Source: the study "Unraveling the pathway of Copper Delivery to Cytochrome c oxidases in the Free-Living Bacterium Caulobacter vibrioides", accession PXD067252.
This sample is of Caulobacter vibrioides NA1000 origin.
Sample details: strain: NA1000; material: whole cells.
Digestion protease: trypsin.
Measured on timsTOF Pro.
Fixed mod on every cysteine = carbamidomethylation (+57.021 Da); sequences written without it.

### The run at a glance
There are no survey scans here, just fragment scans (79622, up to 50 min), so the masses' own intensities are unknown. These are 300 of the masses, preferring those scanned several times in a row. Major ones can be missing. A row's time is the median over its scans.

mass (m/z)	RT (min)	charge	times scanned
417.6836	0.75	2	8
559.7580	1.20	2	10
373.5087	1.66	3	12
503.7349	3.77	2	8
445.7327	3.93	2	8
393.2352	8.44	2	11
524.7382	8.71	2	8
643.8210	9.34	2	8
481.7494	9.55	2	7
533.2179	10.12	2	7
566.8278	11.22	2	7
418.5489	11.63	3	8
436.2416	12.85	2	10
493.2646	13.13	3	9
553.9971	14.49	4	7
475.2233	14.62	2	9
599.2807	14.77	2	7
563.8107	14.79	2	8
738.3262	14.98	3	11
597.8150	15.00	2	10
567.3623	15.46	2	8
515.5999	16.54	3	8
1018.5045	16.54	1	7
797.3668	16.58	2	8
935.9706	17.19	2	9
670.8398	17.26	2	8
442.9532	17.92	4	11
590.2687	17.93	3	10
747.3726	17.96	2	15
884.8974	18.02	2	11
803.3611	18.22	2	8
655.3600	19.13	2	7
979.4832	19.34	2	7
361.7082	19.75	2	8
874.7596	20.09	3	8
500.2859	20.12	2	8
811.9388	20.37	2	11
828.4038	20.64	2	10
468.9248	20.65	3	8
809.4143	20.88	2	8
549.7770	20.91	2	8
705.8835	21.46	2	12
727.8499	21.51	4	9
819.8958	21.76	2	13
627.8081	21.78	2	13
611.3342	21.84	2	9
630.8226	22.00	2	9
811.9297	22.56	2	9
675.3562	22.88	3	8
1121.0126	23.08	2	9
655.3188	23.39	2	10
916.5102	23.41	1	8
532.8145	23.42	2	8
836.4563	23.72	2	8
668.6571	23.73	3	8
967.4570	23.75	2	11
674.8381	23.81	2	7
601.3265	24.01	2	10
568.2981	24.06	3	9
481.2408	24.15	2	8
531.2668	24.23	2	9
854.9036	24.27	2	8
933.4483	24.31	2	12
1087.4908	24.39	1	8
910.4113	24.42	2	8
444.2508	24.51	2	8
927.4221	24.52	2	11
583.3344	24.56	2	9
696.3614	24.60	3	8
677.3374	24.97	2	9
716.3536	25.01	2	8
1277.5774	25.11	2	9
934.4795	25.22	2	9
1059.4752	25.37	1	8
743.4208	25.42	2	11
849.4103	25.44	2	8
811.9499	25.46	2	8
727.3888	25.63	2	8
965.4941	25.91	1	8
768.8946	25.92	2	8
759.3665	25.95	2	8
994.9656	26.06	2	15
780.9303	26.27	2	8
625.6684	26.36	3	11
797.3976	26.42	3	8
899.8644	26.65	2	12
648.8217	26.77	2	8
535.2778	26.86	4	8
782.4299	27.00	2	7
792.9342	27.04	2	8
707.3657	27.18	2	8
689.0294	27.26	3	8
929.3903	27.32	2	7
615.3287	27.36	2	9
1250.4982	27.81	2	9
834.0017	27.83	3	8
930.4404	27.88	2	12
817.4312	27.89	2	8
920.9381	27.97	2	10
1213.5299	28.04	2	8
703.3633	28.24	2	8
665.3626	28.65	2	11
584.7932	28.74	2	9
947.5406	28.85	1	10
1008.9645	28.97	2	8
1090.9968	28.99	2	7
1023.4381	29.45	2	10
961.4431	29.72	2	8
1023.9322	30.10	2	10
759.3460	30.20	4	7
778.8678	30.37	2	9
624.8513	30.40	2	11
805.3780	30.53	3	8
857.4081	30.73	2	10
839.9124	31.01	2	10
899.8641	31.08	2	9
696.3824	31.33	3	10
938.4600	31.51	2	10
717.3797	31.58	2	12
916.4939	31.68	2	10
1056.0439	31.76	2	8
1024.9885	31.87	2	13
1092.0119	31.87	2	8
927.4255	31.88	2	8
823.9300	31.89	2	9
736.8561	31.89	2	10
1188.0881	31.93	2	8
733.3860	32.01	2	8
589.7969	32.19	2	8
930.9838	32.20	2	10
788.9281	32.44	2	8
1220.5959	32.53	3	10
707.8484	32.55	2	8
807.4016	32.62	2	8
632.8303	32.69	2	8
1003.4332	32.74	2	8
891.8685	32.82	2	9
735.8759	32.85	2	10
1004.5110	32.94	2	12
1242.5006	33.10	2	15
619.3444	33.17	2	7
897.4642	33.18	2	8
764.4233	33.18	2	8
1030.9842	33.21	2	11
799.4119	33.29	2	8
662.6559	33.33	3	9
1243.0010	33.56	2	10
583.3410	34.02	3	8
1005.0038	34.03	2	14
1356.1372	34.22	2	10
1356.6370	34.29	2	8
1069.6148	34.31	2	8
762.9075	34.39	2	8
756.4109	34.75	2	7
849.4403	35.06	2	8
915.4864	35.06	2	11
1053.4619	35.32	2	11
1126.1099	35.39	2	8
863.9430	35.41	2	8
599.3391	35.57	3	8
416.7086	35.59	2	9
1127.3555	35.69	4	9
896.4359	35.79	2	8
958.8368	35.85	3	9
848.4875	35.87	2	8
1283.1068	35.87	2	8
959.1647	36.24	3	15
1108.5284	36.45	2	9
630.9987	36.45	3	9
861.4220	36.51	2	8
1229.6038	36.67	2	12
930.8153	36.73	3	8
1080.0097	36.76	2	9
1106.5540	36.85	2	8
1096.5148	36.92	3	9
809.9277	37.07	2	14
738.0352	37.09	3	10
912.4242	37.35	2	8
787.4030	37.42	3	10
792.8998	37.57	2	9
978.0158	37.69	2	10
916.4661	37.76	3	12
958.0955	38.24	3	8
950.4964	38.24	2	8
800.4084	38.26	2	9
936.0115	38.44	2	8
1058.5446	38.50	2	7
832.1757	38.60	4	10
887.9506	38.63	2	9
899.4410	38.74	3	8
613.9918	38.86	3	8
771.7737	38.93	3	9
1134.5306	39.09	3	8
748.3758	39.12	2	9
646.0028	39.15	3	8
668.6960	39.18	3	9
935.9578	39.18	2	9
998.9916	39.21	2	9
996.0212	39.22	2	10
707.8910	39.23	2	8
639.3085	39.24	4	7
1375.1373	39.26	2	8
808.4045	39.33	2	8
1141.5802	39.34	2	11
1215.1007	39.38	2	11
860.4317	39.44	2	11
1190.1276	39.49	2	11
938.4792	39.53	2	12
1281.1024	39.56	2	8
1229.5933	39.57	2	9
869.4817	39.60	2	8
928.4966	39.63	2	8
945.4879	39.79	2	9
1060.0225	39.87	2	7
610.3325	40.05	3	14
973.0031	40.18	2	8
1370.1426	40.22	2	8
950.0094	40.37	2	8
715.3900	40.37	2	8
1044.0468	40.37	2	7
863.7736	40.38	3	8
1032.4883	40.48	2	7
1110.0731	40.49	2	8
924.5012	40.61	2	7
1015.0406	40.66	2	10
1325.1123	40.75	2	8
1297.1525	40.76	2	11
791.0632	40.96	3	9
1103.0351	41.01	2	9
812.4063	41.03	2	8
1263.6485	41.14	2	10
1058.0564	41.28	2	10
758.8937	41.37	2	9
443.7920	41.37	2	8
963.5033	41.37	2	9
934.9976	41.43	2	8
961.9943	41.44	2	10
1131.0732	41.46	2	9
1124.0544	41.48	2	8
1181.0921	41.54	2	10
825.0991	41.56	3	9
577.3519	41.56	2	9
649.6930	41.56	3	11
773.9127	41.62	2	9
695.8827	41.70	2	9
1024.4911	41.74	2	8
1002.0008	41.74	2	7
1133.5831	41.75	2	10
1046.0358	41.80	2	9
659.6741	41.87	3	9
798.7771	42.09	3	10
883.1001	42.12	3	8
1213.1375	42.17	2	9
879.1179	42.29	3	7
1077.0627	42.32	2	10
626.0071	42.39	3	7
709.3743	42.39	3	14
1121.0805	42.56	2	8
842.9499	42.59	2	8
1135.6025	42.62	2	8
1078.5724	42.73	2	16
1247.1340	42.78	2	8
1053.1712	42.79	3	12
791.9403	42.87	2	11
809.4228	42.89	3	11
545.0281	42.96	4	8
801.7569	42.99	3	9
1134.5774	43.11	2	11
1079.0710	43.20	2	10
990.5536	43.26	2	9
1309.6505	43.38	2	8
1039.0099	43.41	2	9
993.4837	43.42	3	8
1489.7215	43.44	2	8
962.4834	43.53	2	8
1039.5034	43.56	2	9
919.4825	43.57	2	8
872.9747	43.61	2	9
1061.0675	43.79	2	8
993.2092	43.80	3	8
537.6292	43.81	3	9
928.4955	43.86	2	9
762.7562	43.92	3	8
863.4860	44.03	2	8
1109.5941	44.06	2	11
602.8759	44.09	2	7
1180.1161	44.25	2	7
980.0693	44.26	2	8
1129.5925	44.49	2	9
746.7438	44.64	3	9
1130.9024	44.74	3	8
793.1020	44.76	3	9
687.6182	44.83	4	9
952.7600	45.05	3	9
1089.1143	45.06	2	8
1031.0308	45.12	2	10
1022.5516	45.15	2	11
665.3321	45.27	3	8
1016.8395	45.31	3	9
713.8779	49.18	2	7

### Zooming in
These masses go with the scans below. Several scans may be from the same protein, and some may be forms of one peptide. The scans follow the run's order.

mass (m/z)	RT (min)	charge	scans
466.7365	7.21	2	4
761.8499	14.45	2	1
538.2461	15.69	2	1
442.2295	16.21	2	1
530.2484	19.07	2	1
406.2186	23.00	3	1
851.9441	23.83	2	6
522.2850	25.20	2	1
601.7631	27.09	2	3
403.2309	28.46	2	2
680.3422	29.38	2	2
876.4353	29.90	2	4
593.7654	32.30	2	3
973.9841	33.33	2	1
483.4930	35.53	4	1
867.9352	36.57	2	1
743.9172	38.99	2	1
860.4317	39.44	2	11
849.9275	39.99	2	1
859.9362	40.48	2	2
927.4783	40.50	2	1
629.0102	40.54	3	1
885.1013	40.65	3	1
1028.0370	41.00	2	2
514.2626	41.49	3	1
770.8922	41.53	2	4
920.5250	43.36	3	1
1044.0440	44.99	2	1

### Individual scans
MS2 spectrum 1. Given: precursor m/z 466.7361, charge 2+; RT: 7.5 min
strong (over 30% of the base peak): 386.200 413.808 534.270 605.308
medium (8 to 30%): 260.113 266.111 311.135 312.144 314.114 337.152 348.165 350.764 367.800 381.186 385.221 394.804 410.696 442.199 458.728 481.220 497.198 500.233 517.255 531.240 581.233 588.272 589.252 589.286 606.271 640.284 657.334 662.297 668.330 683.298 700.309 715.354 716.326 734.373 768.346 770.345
Sequences that fit: no reliable match

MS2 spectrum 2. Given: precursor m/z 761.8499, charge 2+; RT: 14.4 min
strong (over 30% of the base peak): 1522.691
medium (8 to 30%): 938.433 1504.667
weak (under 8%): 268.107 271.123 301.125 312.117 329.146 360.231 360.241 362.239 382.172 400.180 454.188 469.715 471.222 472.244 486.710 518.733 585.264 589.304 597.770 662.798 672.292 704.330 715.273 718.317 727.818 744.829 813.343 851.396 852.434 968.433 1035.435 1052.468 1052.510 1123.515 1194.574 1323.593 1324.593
Sequences that fit:
* AQEAANSFDNDGRK 99%
Protein: Trans-feruloyl-CoA hydratase (CCNA_02484, A0A0H3C972)
Annotation:
| m/z | ion |
|---|---|
| 360.231 | y_3 |
| 589.304 | y_5 |
| 704.330 | y_6 |
| 851.396 | y_7 |
| 938.433 | y_8 |
| 469.715 | y_8(2+) |
| 1052.468 | y_9 |
| 1123.515 | y_10 |
| 597.770 | y_11(2+) |
| 1323.593 | y_12 |
| 329.146 | b_3 |
| 400.180 | b_4 |
| 471.222 | b_5 |
| 585.264 | b_6 |
| 672.292 | b_7 |
| 1035.435 | y_9-NH3 |
| 312.117 | b_3-NH3 |
| 382.172 | b_4-H2O |
| 454.188 | b_5-NH3 |
| 1522.691 | prec |
| 1324.593 | y_12+i |

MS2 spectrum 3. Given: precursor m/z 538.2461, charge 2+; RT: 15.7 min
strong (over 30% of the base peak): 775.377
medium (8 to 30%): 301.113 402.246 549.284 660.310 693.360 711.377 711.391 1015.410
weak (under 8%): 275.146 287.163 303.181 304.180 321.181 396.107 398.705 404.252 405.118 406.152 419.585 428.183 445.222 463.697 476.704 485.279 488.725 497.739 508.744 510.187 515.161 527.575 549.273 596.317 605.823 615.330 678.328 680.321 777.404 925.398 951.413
Sequences that fit:
* ADNPEM(+15.99)VAGR 99%
Protein: UDP-N-acetylmuramate--L-alanine ligase (murC, B8H086)
Annotation:
| m/z | ion |
|---|---|
| 303.181 | y_3 |
| 402.246 | y_4 |
| 549.284 | y_5 |
| 275.146 | y_5(2+) |
| 678.328 | y_6 |
| 775.377 | y_7 |
| 445.222 | y_8(2+) |
| 301.113 | b_3 |
| 660.310 | y_6-H2O |
| 711.377 | y_7-CH4SO |
| 510.187 | b_5-NH3 |

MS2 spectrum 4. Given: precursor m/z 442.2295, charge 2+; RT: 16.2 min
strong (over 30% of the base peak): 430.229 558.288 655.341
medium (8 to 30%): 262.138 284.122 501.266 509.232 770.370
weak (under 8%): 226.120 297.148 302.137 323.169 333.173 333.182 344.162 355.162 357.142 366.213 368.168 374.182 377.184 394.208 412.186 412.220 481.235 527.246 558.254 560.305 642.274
Sequences that fit:
* IDPGAPADK 99%
Protein: Glutamine synthetase (glnA, A0A0H3C9D7)
Annotation:
| m/z | ion |
|---|---|
| 262.138 | y_2 |
| 333.173 | y_3 |
| 430.229 | y_4 |
| 501.266 | y_5 |
| 558.288 | y_6 |
| 655.341 | y_7 |
| 770.370 | y_8 |
| 412.220 | y_4-H2O |
| 226.120 | internal-PGA |
| 284.122 | internal-PAD |
| 323.169 | internal-PGAP |
| 355.162 | internal-APAD |
| 394.208 | internal-PGAPA |
| 509.232 | internal-PGAPAD |

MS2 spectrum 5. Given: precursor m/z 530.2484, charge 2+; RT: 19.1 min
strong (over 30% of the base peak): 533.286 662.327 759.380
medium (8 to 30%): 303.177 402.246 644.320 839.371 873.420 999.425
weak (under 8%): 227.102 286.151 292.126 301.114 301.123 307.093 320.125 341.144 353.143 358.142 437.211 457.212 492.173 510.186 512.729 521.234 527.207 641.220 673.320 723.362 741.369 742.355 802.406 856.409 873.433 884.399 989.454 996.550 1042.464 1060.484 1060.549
Relative to scan 3, this peptide measures about 16.00 Da lighter. Recurring here: that scan's b_3, y_3 and y_4. Shifted by that mass: scan 3's y_5 to 533.286, y_6 to 662.327, y_7 to 759.380.
Sequences that fit:
* ADNPEMVAGR 99%
Protein: UDP-N-acetylmuramate--L-alanine ligase (murC, B8H086)
Annotation:
| m/z | ion |
|---|---|
| 303.177 | y_3 |
| 402.246 | y_4 |
| 533.286 | y_5 |
| 662.327 | y_6 |
| 759.380 | y_7 |
| 873.420 | y_8 |
| 437.211 | y_8(2+) |
| 301.114 | b_3 |
| 527.207 | b_5 |
| 286.151 | y_3-NH3 |
| 644.320 | y_6-H2O |
| 741.369 | y_7-H2O |
| 742.355 | y_7-NH3 |
| 510.186 | b_5-NH3 |
| 641.220 | b_6-NH3 |
| 227.102 | internal-PE |
| 341.144 | internal-NPE |
| 358.142 | internal-PEM |
| 457.212 | internal-PEMV |

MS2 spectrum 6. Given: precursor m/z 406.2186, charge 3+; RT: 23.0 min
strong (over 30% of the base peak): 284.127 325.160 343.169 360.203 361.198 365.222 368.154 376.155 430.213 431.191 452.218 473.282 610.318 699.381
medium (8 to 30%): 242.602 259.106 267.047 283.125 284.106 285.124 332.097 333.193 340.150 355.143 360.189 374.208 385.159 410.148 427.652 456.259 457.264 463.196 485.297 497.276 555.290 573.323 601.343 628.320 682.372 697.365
Sequences that fit:
* GKPGEFQLAGGR 90%
Protein: ATP-dependent helicase hrpB (CCNA_01243, A0A0H3C8Z1)
Annotation:
| m/z | ion |
|---|---|
| 360.203 | y_4 |
| 473.282 | y_5 |
| 601.343 | y_6 |
| 343.169 | y_4-NH3 |
| 456.259 | y_5-NH3 |
| 452.218 | b_5-NH3 |
| 431.191 | internal-PGEF |

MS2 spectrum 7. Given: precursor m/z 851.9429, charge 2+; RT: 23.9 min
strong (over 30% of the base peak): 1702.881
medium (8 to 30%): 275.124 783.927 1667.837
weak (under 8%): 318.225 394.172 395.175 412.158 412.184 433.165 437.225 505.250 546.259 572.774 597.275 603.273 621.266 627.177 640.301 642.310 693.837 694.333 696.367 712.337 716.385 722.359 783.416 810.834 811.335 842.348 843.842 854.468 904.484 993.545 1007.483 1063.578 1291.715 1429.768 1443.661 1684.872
Sequences that fit:
* HHHEVAPAQHELGLK 99%
Protein: Glutamine synthetase (glnA, A0A0H3C9D7)
Annotation:
| m/z | ion |
|---|---|
| 1063.578 | y_10 |
| 1291.715 | y_12 |
| 783.416 | y_14(2+) |
| 275.124 | b_2 |
| 412.184 | b_3 |
| 640.301 | b_5 |
| 1007.483 | b_9 |
| 572.774 | b_10(2+) |
| 693.837 | b_12(2+) |
| 1443.661 | b_13 |
| 722.359 | b_13(2+) |
| 394.172 | b_3-H2O |
| 1702.881 | prec |

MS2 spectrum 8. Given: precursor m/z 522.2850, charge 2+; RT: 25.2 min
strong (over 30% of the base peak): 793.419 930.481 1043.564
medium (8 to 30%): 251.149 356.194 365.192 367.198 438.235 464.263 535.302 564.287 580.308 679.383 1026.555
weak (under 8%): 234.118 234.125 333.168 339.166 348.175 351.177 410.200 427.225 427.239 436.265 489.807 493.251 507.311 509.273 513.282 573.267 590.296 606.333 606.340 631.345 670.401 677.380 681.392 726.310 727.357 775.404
Sequences that fit:
* IHNVAAAYGK 99%
Protein: Glutamine synthetase (glnA, A0A0H3C9D7)
Annotation:
| m/z | ion |
|---|---|
| 367.198 | y_3 |
| 438.235 | y_4 |
| 509.273 | y_5 |
| 580.308 | y_6 |
| 679.383 | y_7 |
| 793.419 | y_8 |
| 930.481 | y_9 |
| 251.149 | b_2 |
| 365.192 | b_3 |
| 464.263 | b_4 |
| 535.302 | b_5 |
| 606.333 | b_6 |
| 677.380 | b_7 |
| 436.265 | a_4 |
| 513.282 | prec-H2O(2+) |
| 1043.564 | prec |
| 351.177 | internal-HNV |
| 356.194 | internal-NVAA |

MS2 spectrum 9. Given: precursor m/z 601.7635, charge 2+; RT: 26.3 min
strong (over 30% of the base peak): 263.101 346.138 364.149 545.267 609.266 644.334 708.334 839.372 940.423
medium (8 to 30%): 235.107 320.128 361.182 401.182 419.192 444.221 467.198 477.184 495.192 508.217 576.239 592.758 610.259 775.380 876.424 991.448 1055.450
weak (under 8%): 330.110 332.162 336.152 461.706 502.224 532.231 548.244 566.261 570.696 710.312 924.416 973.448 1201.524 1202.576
Sequences that fit:
* FDTMVTM(+15.99)ADR 99%
Protein: Glutamine synthetase (glnA, A0A0H3C9D7)
Annotation:
| m/z | ion |
|---|---|
| 361.182 | y_3 |
| 508.217 | y_4 |
| 609.266 | y_5 |
| 708.334 | y_6 |
| 839.372 | y_7 |
| 940.423 | y_8 |
| 1055.450 | y_9 |
| 263.101 | b_2 |
| 364.149 | b_3 |
| 495.192 | b_4 |
| 444.221 | y_4-CH4SO |
| 545.267 | y_5-CH4SO |
| 644.334 | y_6-CH4SO |
| 775.380 | y_7-CH4SO |
| 876.424 | y_8-CH4SO |
| 461.706 | y_8-H2O(2+) |
| 991.448 | y_9-CH4SO |
| 346.138 | b_3-H2O |
| 477.184 | b_4-H2O |
| 235.107 | a_2 |
| 336.152 | a_3 |
| 467.198 | a_4 |
| 592.758 | prec-H2O(2+) |
| 320.128 | internal-TM(+15.99)A |
| 332.162 | internal-TMV |
| 419.192 | internal-VTM(+15.99)A |

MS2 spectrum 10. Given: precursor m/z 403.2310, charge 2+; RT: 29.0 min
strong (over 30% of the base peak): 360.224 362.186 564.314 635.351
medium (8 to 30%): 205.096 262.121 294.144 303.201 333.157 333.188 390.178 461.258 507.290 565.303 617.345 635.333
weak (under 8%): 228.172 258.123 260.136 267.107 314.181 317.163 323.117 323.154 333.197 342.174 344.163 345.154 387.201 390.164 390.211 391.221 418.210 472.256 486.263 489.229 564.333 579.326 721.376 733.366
Sequences that fit:
* GLAGFGGVK 99%
Protein: UDP-N-acetylmuramate--L-alanine ligase (murC, B8H086)
Annotation:
| m/z | ion |
|---|---|
| 303.201 | y_3 |
| 360.224 | y_4 |
| 507.290 | y_5 |
| 564.314 | y_6 |
| 635.351 | y_7 |
| 228.172 | y_2-H2O |
| 205.096 | internal-GF |
| 333.157 | internal-AGFG |

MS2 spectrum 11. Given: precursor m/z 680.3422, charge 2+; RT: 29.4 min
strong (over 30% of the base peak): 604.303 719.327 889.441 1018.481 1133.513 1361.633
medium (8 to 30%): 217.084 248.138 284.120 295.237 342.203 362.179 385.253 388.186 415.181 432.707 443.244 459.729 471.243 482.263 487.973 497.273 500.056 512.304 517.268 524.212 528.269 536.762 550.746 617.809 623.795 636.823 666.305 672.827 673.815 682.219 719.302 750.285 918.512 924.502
Sequences that fit:
* LIDEGLDSGVGER 99%
Protein: Antitoxin ParD4 (parD4, Q9A458)
Annotation:
| m/z | ion |
|---|---|
| 517.268 | y_5 |
| 604.303 | y_6 |
| 719.327 | y_7 |
| 889.441 | y_9 |
| 1018.481 | y_10 |
| 1133.513 | y_11 |
| 623.795 | y_12(2+) |
| 342.203 | b_3 |
| 471.243 | b_4 |
| 528.269 | b_5 |
| 415.181 | internal-IDEG |

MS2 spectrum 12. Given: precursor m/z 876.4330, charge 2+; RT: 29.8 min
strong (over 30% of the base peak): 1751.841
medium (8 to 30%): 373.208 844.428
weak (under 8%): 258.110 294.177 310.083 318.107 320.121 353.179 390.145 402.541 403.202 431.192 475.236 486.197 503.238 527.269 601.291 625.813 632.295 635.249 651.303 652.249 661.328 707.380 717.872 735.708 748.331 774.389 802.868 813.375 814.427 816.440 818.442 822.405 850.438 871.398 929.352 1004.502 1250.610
Sequences that fit:
* GEMLAVM(+15.99)GELGM(+15.99)KPEK 90%
Protein: Glutamine synthetase (glnA, A0A0H3C9D7)
Annotation:
| m/z | ion |
|---|---|
| 373.208 | y_3 |
| 818.442 | y_7 |
| 1004.502 | y_9 |
| 1250.610 | y_11 |
| 625.813 | y_11(2+) |
| 661.328 | y_12(2+) |
| 717.872 | y_13(2+) |
| 318.107 | b_3 |
| 431.192 | b_4 |
| 601.291 | b_6 |
| 748.331 | b_7 |
| 774.389 | y_14-H2O(2+) |
| 403.202 | a_4 |
| 1751.841 | prec |

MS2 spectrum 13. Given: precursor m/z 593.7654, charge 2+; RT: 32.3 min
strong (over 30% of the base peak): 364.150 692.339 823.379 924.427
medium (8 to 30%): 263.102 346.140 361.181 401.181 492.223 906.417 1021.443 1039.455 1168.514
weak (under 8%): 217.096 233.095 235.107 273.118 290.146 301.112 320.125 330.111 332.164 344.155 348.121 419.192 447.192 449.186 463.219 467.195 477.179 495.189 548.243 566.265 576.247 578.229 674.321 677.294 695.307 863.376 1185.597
Against scan 9, this peptide measures about 16.00 Da lighter. Recurring here: scan 9's b_2, b_3, b_4 and y_3. Moved by the same mass: that scan's y_4 to 492.223, y_6 to 692.339, y_7 to 823.379, y_8 to 924.427, y_9 to 1039.455.
Sequences that fit:
* FDTMVTMADR 99%
Protein: Glutamine synthetase (glnA, A0A0H3C9D7)
Annotation:
| m/z | ion |
|---|---|
| 290.146 | y_2 |
| 361.181 | y_3 |
| 492.223 | y_4 |
| 692.339 | y_6 |
| 823.379 | y_7 |
| 924.427 | y_8 |
| 1039.455 | y_9 |
| 263.102 | b_2 |
| 364.150 | b_3 |
| 495.189 | b_4 |
| 695.307 | b_6 |
| 273.118 | y_2-NH3 |
| 344.155 | y_3-NH3 |
| 906.417 | y_8-H2O |
| 1021.443 | y_9-H2O |
| 346.140 | b_3-H2O |
| 477.179 | b_4-H2O |
| 576.247 | b_5-H2O |
| 677.294 | b_6-H2O |
| 235.107 | a_2 |
| 467.195 | a_4 |
| 233.095 | internal-TM |
| 330.111 | internal-DTM-H2O |
| 332.164 | internal-TMV |
| 348.121 | internal-DTM |
| 447.192 | internal-DTMV |

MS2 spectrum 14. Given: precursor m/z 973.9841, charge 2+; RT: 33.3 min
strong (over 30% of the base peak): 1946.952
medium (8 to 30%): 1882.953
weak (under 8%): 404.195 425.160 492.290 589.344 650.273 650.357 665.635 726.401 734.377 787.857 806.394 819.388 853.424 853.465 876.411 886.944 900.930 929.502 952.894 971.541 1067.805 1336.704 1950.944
Sequences that fit:
* LQLHPHPVEFEM(+15.99)YYK 90%
Protein: Glutamine synthetase (glnA, A0A0H3C9D7)
Annotation:
| m/z | ion |
|---|---|
| 492.290 | b_4 |
| 589.344 | b_5 |
| 726.401 | b_6 |
| 819.388 | b_13(2+) |
| 787.857 | y_12-H2O(2+) |

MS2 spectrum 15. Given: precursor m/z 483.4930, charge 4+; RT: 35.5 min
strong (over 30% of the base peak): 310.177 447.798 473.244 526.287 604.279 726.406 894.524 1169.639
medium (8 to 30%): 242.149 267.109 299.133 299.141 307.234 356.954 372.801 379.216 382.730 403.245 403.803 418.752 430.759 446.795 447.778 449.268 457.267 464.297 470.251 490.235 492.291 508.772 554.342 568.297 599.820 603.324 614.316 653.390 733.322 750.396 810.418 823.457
Sequences that fit:
* LQLHPHPVEFEMYYK 99%
Protein: Glutamine synthetase (glnA, A0A0H3C9D7)
Annotation:
| m/z | ion |
|---|---|
| 310.177 | y_2 |
| 473.244 | y_3 |
| 604.279 | y_4 |
| 733.322 | y_5 |
| 242.149 | b_2 |
| 492.291 | b_4 |
| 726.406 | b_6 |
| 823.457 | b_7 |
| 526.287 | b_9(2+) |
| 599.820 | b_10(2+) |
| 464.297 | a_4 |

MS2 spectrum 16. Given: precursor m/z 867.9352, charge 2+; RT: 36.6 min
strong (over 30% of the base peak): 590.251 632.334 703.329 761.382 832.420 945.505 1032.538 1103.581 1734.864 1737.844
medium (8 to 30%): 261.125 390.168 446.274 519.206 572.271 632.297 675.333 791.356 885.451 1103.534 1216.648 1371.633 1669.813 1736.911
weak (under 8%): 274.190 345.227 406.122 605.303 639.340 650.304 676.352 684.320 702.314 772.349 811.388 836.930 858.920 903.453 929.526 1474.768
Sequences that fit:
* IM(+15.99)EELASLAEGETAVR 99%
Protein: Uncharacterized protein (CCNA_02774, A0A0H3C9Y6)
Annotation:
| m/z | ion |
|---|---|
| 274.190 | y_2 |
| 345.227 | y_3 |
| 446.274 | y_4 |
| 632.334 | y_6 |
| 761.382 | y_7 |
| 832.420 | y_8 |
| 945.505 | y_9 |
| 1032.538 | y_10 |
| 1103.581 | y_11 |
| 1216.648 | y_12 |
| 811.388 | y_15(2+) |
| 261.125 | b_2 |
| 390.168 | b_3 |
| 519.206 | b_4 |
| 632.297 | b_5 |
| 703.329 | b_6 |
| 903.453 | b_8 |
| 1103.534 | b_10 |
| 639.340 | b_6-CH4SO |
| 772.349 | b_7-H2O |
| 885.451 | b_8-H2O |
| 858.920 | prec-H2O(2+) |
| 1734.864 | prec |

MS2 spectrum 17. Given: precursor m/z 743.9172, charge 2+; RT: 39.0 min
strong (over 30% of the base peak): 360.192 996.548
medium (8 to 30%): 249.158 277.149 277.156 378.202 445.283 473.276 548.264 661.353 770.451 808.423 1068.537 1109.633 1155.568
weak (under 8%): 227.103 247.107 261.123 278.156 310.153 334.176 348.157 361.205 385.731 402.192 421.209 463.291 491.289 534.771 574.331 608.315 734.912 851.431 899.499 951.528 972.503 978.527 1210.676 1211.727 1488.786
Sequences that fit:
* LYTLPEPVTLNAR 99%
Protein: DUF4139 domain-containing protein (CCNA_01089, A0A0H3C7A5)
Annotation:
| m/z | ion |
|---|---|
| 360.192 | y_3 |
| 473.276 | y_4 |
| 574.331 | y_5 |
| 770.451 | y_7 |
| 385.731 | y_7(2+) |
| 899.499 | y_8 |
| 996.548 | y_9 |
| 1109.633 | y_10 |
| 1210.676 | y_11 |
| 277.156 | b_2 |
| 378.202 | b_3 |
| 491.289 | b_4 |
| 978.527 | y_9-H2O |
| 249.158 | a_2 |
| 463.291 | a_4 |
| 734.912 | prec-H2O(2+) |
| 227.103 | internal-PE |
Further peaks fit a co-eluting peptide: GYLSPYFITNADK, charge 2, m/z 744.87; its peaks: b_3 334.176, b_4 421.209, y_5 548.264, y_6 661.353, y_7 808.423, y_9 1068.537, y_10 1155.568

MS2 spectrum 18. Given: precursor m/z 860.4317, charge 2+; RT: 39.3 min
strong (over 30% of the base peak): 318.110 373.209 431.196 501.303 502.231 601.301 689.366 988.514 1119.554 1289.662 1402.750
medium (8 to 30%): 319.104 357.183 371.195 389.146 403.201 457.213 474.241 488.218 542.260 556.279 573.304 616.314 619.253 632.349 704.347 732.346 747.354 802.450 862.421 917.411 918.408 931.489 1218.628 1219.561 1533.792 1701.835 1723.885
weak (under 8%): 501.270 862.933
Against scan 12, this peptide measures about 32.00 Da lighter. Shared peaks include that scan's b_3, b_4, b_6 and y_3. Shifted by that mass: scan 12's y_11 to 1218.628.
Sequences that fit:
* GEMLAVMGELGMKPEK 99%
Protein: Glutamine synthetase (glnA, A0A0H3C9D7)
Annotation:
| m/z | ion |
|---|---|
| 373.209 | y_3 |
| 501.303 | y_4 |
| 632.349 | y_5 |
| 689.366 | y_6 |
| 802.450 | y_7 |
| 931.489 | y_8 |
| 988.514 | y_9 |
| 1119.554 | y_10 |
| 1218.628 | y_11 |
| 1289.662 | y_12 |
| 1402.750 | y_13 |
| 1533.792 | y_14 |
| 318.110 | b_3 |
| 431.196 | b_4 |
| 502.231 | b_5 |
| 601.301 | b_6 |
| 732.346 | b_7 |
| 918.408 | b_9 |
| 1219.561 | b_12 |
| 403.201 | a_4 |
| 474.241 | a_5 |
| 573.304 | a_6 |
| 704.347 | a_7 |

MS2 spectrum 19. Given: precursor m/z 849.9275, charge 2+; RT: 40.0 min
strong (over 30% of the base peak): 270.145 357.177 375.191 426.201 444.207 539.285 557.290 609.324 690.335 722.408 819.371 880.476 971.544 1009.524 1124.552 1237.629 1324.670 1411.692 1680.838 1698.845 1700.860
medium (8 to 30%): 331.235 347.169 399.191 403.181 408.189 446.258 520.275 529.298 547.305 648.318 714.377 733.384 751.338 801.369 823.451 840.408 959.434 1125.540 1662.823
Sequences that fit:
* SSLSSLDEGTLYDALK 99%
Protein: ATP-dependent helicase hrpB (CCNA_01243, A0A0H3C8Z1)
Annotation:
| m/z | ion |
|---|---|
| 331.235 | y_3 |
| 446.258 | y_4 |
| 609.324 | y_5 |
| 722.408 | y_6 |
| 823.451 | y_7 |
| 880.476 | y_8 |
| 1009.524 | y_9 |
| 1124.552 | y_10 |
| 1237.629 | y_11 |
| 1324.670 | y_12 |
| 1411.692 | y_13 |
| 375.191 | b_4 |
| 690.335 | b_7 |
| 819.371 | b_8 |
| 270.145 | b_3-H2O |
| 357.177 | b_4-H2O |
| 444.207 | b_5-H2O |
| 557.290 | b_6-H2O |
| 801.369 | b_8-H2O |
| 959.434 | b_10-H2O |
| 1698.845 | prec |
| 403.181 | internal-SSLD |

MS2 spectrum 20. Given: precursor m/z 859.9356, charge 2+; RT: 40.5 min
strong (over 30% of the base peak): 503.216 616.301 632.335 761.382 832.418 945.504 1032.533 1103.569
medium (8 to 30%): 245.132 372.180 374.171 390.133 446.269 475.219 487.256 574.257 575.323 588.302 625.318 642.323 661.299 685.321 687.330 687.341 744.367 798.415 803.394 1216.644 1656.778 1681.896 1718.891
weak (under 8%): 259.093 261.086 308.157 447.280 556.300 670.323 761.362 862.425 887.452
Relative to scan 16, this peptide measures about 16.00 Da lighter. Recurring here: scan 16's y_4, y_6, y_7, y_8, y_9, y_10, y_11 and y_12. Shifted by that mass: that scan's b_2 to 245.132, b_3 to 374.171, b_4 to 503.216, b_5 to 616.301, b_6 to 687.341.
Sequences that fit:
* IMEELASLAEGETAVR 99%
Protein: Uncharacterized protein (CCNA_02774, A0A0H3C9Y6)
Annotation:
| m/z | ion |
|---|---|
| 446.269 | y_4 |
| 575.323 | y_5 |
| 632.335 | y_6 |
| 761.382 | y_7 |
| 832.418 | y_8 |
| 945.504 | y_9 |
| 1032.533 | y_10 |
| 1103.569 | y_11 |
| 1216.644 | y_12 |
| 803.394 | y_15(2+) |
| 245.132 | b_2 |
| 374.171 | b_3 |
| 503.216 | b_4 |
| 616.301 | b_5 |
| 687.341 | b_6 |
| 887.452 | b_8 |
| 475.219 | a_4 |
| 259.093 | internal-EE |
| 390.133 | internal-MEE |

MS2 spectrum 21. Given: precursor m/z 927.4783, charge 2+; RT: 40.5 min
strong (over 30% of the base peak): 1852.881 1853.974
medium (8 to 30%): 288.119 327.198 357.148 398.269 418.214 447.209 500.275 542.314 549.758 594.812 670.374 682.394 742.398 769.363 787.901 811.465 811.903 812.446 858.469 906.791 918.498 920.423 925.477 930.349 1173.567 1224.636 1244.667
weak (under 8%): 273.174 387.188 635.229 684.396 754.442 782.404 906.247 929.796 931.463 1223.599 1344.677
Sequences that fit:
* ATDVLMANLDGAPLAEPR 90%
Protein: Tryptophan halogenase superfamily protein (CCNA_02371, A0A0H3C9M7)
Annotation:
| m/z | ion |
|---|---|
| 682.394 | y_6 |
| 925.477 | y_9 |
| 288.119 | b_3 |
| 387.188 | b_4 |
| 500.275 | b_5 |

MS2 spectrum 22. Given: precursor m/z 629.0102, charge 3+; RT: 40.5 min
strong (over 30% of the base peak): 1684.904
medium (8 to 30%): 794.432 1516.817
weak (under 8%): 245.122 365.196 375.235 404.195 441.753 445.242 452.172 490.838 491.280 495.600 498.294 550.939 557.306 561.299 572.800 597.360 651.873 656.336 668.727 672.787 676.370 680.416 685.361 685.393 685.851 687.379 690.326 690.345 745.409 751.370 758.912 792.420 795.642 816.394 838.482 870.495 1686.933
Sequences that fit:
* SLPAFARPEILEADLSR 90%
Protein: ATP-dependent helicase hrpB (CCNA_01243, A0A0H3C8Z1)
Annotation:
| m/z | ion |
|---|---|
| 375.235 | y_3 |
| 561.299 | y_5 |
| 690.345 | y_6 |
| 1516.817 | y_13 |
| 758.912 | y_13(2+) |
| 794.432 | y_14(2+) |
| 1684.904 | y_15 |
| 245.122 | y_2-NH3 |
| 676.370 | y_12-H2O(2+) |

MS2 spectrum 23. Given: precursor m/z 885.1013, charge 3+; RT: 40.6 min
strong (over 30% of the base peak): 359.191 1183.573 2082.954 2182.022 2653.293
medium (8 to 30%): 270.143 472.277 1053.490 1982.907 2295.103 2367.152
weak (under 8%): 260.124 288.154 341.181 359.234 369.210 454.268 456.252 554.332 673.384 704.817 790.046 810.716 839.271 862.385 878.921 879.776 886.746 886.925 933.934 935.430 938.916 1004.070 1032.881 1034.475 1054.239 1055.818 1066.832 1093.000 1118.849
Sequences that fit:
* STVAIVTNIDAEHLDHWGDFDAVK 60%
* anything else 40%
Protein: UDP-N-acetylmuramate--L-alanine ligase (murC, B8H086), if the peptide is right
Annotation:
| m/z | ion |
|---|---|
| 2082.954 | y_18 |
| 2182.022 | y_19 |
| 2295.103 | y_20 |
| 1183.573 | y_21(2+) |
| 288.154 | b_3 |
| 359.191 | b_4 |
| 472.277 | b_5 |
| 270.143 | b_3-H2O |
| 341.181 | b_4-H2O |
| 454.268 | b_5-H2O |
| 2653.293 | prec |

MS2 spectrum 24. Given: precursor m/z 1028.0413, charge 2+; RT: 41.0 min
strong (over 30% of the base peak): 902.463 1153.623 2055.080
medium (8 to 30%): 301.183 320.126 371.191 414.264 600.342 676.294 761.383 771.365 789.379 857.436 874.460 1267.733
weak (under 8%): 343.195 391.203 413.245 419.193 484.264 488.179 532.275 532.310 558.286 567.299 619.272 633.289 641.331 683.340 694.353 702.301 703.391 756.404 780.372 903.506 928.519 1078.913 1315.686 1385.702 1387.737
Sequences that fit:
* FDGVAEGLIPQSAAVEGLPGK 99%
Protein: DUF4139 domain-containing protein (CCNA_01089, A0A0H3C7A5)
Annotation:
| m/z | ion |
|---|---|
| 600.342 | y_6 |
| 928.519 | y_10 |
| 1153.623 | y_12 |
| 320.126 | b_3 |
| 419.193 | b_4 |
| 619.272 | b_6 |
| 676.294 | b_7 |
| 789.379 | b_8 |
| 902.463 | b_9 |
| 771.365 | b_8-H2O |
| 761.383 | a_8 |
| 2055.080 | prec |
| 371.191 | internal-AEGL |

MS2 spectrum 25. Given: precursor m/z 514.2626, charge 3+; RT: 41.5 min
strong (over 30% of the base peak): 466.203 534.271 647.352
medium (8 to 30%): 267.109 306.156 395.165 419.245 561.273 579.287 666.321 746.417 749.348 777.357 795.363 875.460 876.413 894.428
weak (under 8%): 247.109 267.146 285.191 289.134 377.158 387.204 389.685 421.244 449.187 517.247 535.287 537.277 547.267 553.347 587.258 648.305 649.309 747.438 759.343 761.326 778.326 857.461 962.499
Sequences that fit:
* EHQALSEVLDLMR 99%
Protein: Uncharacterized protein (CCNA_02774, A0A0H3C9Y6)
Annotation:
| m/z | ion |
|---|---|
| 306.156 | y_2 |
| 419.245 | y_3 |
| 534.271 | y_4 |
| 647.352 | y_5 |
| 746.417 | y_6 |
| 875.460 | y_7 |
| 962.499 | y_8 |
| 267.109 | b_2 |
| 395.165 | b_3 |
| 466.203 | b_4 |
| 579.287 | b_5 |
| 666.321 | b_6 |
| 795.363 | b_7 |
| 894.428 | b_8 |
| 289.134 | y_2-NH3 |
| 517.247 | y_4-NH3 |
| 857.461 | y_7-H2O |
| 377.158 | b_3-H2O |
| 449.187 | b_4-NH3 |
| 561.273 | b_5-H2O |
| 648.305 | b_6-H2O |
| 777.357 | b_7-H2O |
| 778.326 | b_7-NH3 |
| 876.413 | b_8-H2O |

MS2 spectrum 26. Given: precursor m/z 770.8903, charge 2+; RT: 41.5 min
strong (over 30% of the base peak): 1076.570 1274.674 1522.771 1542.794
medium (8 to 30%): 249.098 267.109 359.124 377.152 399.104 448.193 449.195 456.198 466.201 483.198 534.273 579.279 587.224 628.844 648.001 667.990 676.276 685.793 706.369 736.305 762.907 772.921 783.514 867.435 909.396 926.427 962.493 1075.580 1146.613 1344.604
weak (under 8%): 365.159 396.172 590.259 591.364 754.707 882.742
The same neutral mass as scan 25, in a different charge state and at about the same time. Shared peaks include that scan's b_2, b_4, b_5, y_4 and y_8.
Sequences that fit:
* EHQALSEVLDLMR 99%
Protein: Uncharacterized protein (CCNA_02774, A0A0H3C9Y6)
Annotation:
| m/z | ion |
|---|---|
| 534.273 | y_4 |
| 962.493 | y_8 |
| 1075.580 | y_9 |
| 1146.613 | y_10 |
| 1274.674 | y_11 |
| 706.369 | y_12(2+) |
| 267.109 | b_2 |
| 466.201 | b_4 |
| 579.279 | b_5 |
| 628.844 | y_11-H2O(2+) |
| 249.098 | b_2-H2O |
| 377.152 | b_3-H2O |
| 448.193 | b_4-H2O |

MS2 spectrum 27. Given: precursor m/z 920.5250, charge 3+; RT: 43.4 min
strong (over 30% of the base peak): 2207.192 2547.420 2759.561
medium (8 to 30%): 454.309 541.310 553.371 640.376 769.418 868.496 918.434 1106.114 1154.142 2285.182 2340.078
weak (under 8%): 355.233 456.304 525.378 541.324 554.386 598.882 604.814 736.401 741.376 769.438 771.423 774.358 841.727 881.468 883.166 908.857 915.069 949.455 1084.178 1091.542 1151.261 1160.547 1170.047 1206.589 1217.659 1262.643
Sequences that fit:
* LVLGAVPEGLTDKPSLSTIVEVPAPTR 90%
Protein: DUF4139 domain-containing protein (CCNA_01089, A0A0H3C7A5)
Annotation:
| m/z | ion |
|---|---|
| 541.310 | y_5 |
| 640.376 | y_6 |
| 769.418 | y_7 |
| 868.496 | y_8 |
| 2207.192 | y_21 |
| 1217.659 | y_24(2+) |
| 2547.420 | y_25 |
| 454.309 | b_5 |
| 553.371 | b_6 |
| 525.378 | a_6 |
| 2759.561 | prec |

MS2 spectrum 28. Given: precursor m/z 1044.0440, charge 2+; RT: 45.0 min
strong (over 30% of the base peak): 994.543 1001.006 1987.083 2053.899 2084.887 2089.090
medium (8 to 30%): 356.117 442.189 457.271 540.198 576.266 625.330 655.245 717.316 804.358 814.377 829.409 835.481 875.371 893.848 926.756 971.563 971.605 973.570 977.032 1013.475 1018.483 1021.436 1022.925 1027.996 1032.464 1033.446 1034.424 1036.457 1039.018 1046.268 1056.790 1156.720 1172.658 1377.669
Sequences that fit:
* AGDETLELSEAPQTLMLIR 60%
* anything else 40%
Protein: Putative DNA-binding domain-containing protein (CCNA_03365, A0A0H3CBE3), if the peptide is right
Annotation:
| m/z | ion |
|---|---|
| 971.563 | y_8 |
| 829.409 | b_8 |

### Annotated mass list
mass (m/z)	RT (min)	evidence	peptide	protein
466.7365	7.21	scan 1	unknown	-
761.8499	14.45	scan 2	AQEAANSFDNDGRK	Trans-feruloyl-CoA hydratase (A0A0H3C972)
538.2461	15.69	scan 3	ADNPEM(+15.99)VAGR	murC
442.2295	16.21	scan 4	IDPGAPADK	glnA
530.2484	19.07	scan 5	ADNPEMVAGR	murC
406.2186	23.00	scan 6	GKPGEFQLAGGR	ATP-dependent helicase hrpB (A0A0H3C8Z1)
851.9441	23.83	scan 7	HHHEVAPAQHELGLK	glnA
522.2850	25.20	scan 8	IHNVAAAYGK	glnA
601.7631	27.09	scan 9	FDTMVTM(+15.99)ADR	glnA
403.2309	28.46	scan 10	GLAGFGGVK	murC
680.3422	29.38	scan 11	LIDEGLDSGVGER	parD4
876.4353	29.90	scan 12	GEMLAVM(+15.99)GELGM(+15.99)KPEK	glnA
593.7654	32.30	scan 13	FDTMVTMADR	glnA
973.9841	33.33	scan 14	LQLHPHPVEFEM(+15.99)YYK	glnA
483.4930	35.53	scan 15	LQLHPHPVEFEMYYK	glnA
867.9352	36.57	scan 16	IM(+15.99)EELASLAEGETAVR	Uncharacterized protein (A0A0H3C9Y6)
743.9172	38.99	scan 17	LYTLPEPVTLNAR	DUF4139 domain-containing protein (A0A0H3C7A5)
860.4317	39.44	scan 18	GEMLAVMGELGMKPEK	glnA
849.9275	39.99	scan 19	SSLSSLDEGTLYDALK	ATP-dependent helicase hrpB (A0A0H3C8Z1)
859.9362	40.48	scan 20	IMEELASLAEGETAVR	Uncharacterized protein (A0A0H3C9Y6)
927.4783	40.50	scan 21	ATDVLMANLDGAPLAEPR	Tryptophan halogenase superfamily protein (A0A0H3C9M7)
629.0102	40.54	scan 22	SLPAFARPEILEADLSR	ATP-dependent helicase hrpB (A0A0H3C8Z1)
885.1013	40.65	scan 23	STVAIVTNIDAEHLDHWGDFDAVK (uncertain)	murC, if the peptide is right
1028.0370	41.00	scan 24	FDGVAEGLIPQSAAVEGLPGK	DUF4139 domain-containing protein (A0A0H3C7A5)
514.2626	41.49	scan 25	EHQALSEVLDLMR	Uncharacterized protein (A0A0H3C9Y6)
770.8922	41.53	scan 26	EHQALSEVLDLMR	Uncharacterized protein (A0A0H3C9Y6)
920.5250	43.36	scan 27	LVLGAVPEGLTDKPSLSTIVEVPAPTR	DUF4139 domain-containing protein (A0A0H3C7A5)
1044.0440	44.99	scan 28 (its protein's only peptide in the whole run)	AGDETLELSEAPQTLMLIR (uncertain)	Putative DNA-binding domain-containing protein (A0A0H3CBE3), if the peptide is right (rests on one peptide)

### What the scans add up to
- Scans 3, 5 and 10: 2 peptides of UDP-N-acetylmuramate--L-alanine ligase (murC, B8H086). These scans cover residues 83-92 and 315-323 of its 473 residues. Scan 23 may belong here too.
- Scans 4, 7, 8, 9, 12, 13, 14, 15 and 18: 6 peptides of Glutamine synthetase (glnA, A0A0H3C9D7). These scans cover residues 195-235, 243-252, 387-395 and 454-468 of its 469 residues.
- Scans 6, 19 and 22: 3 peptides of ATP-dependent helicase hrpB (CCNA_01243, A0A0H3C8Z1). These scans cover residues 353-369, 523-534 and 686-701 of its 823 residues.
- Scans 16, 20, 25 and 26: 2 peptides of Uncharacterized protein (CCNA_02774, A0A0H3C9Y6). These scans cover residues 34-49 and 81-93 of its 152 residues.
- Scans 17, 24 and 27: 3 peptides of DUF4139 domain-containing protein (CCNA_01089, A0A0H3C7A5). These scans cover residues 115-135, 206-232 and 368-380 of its 563 residues.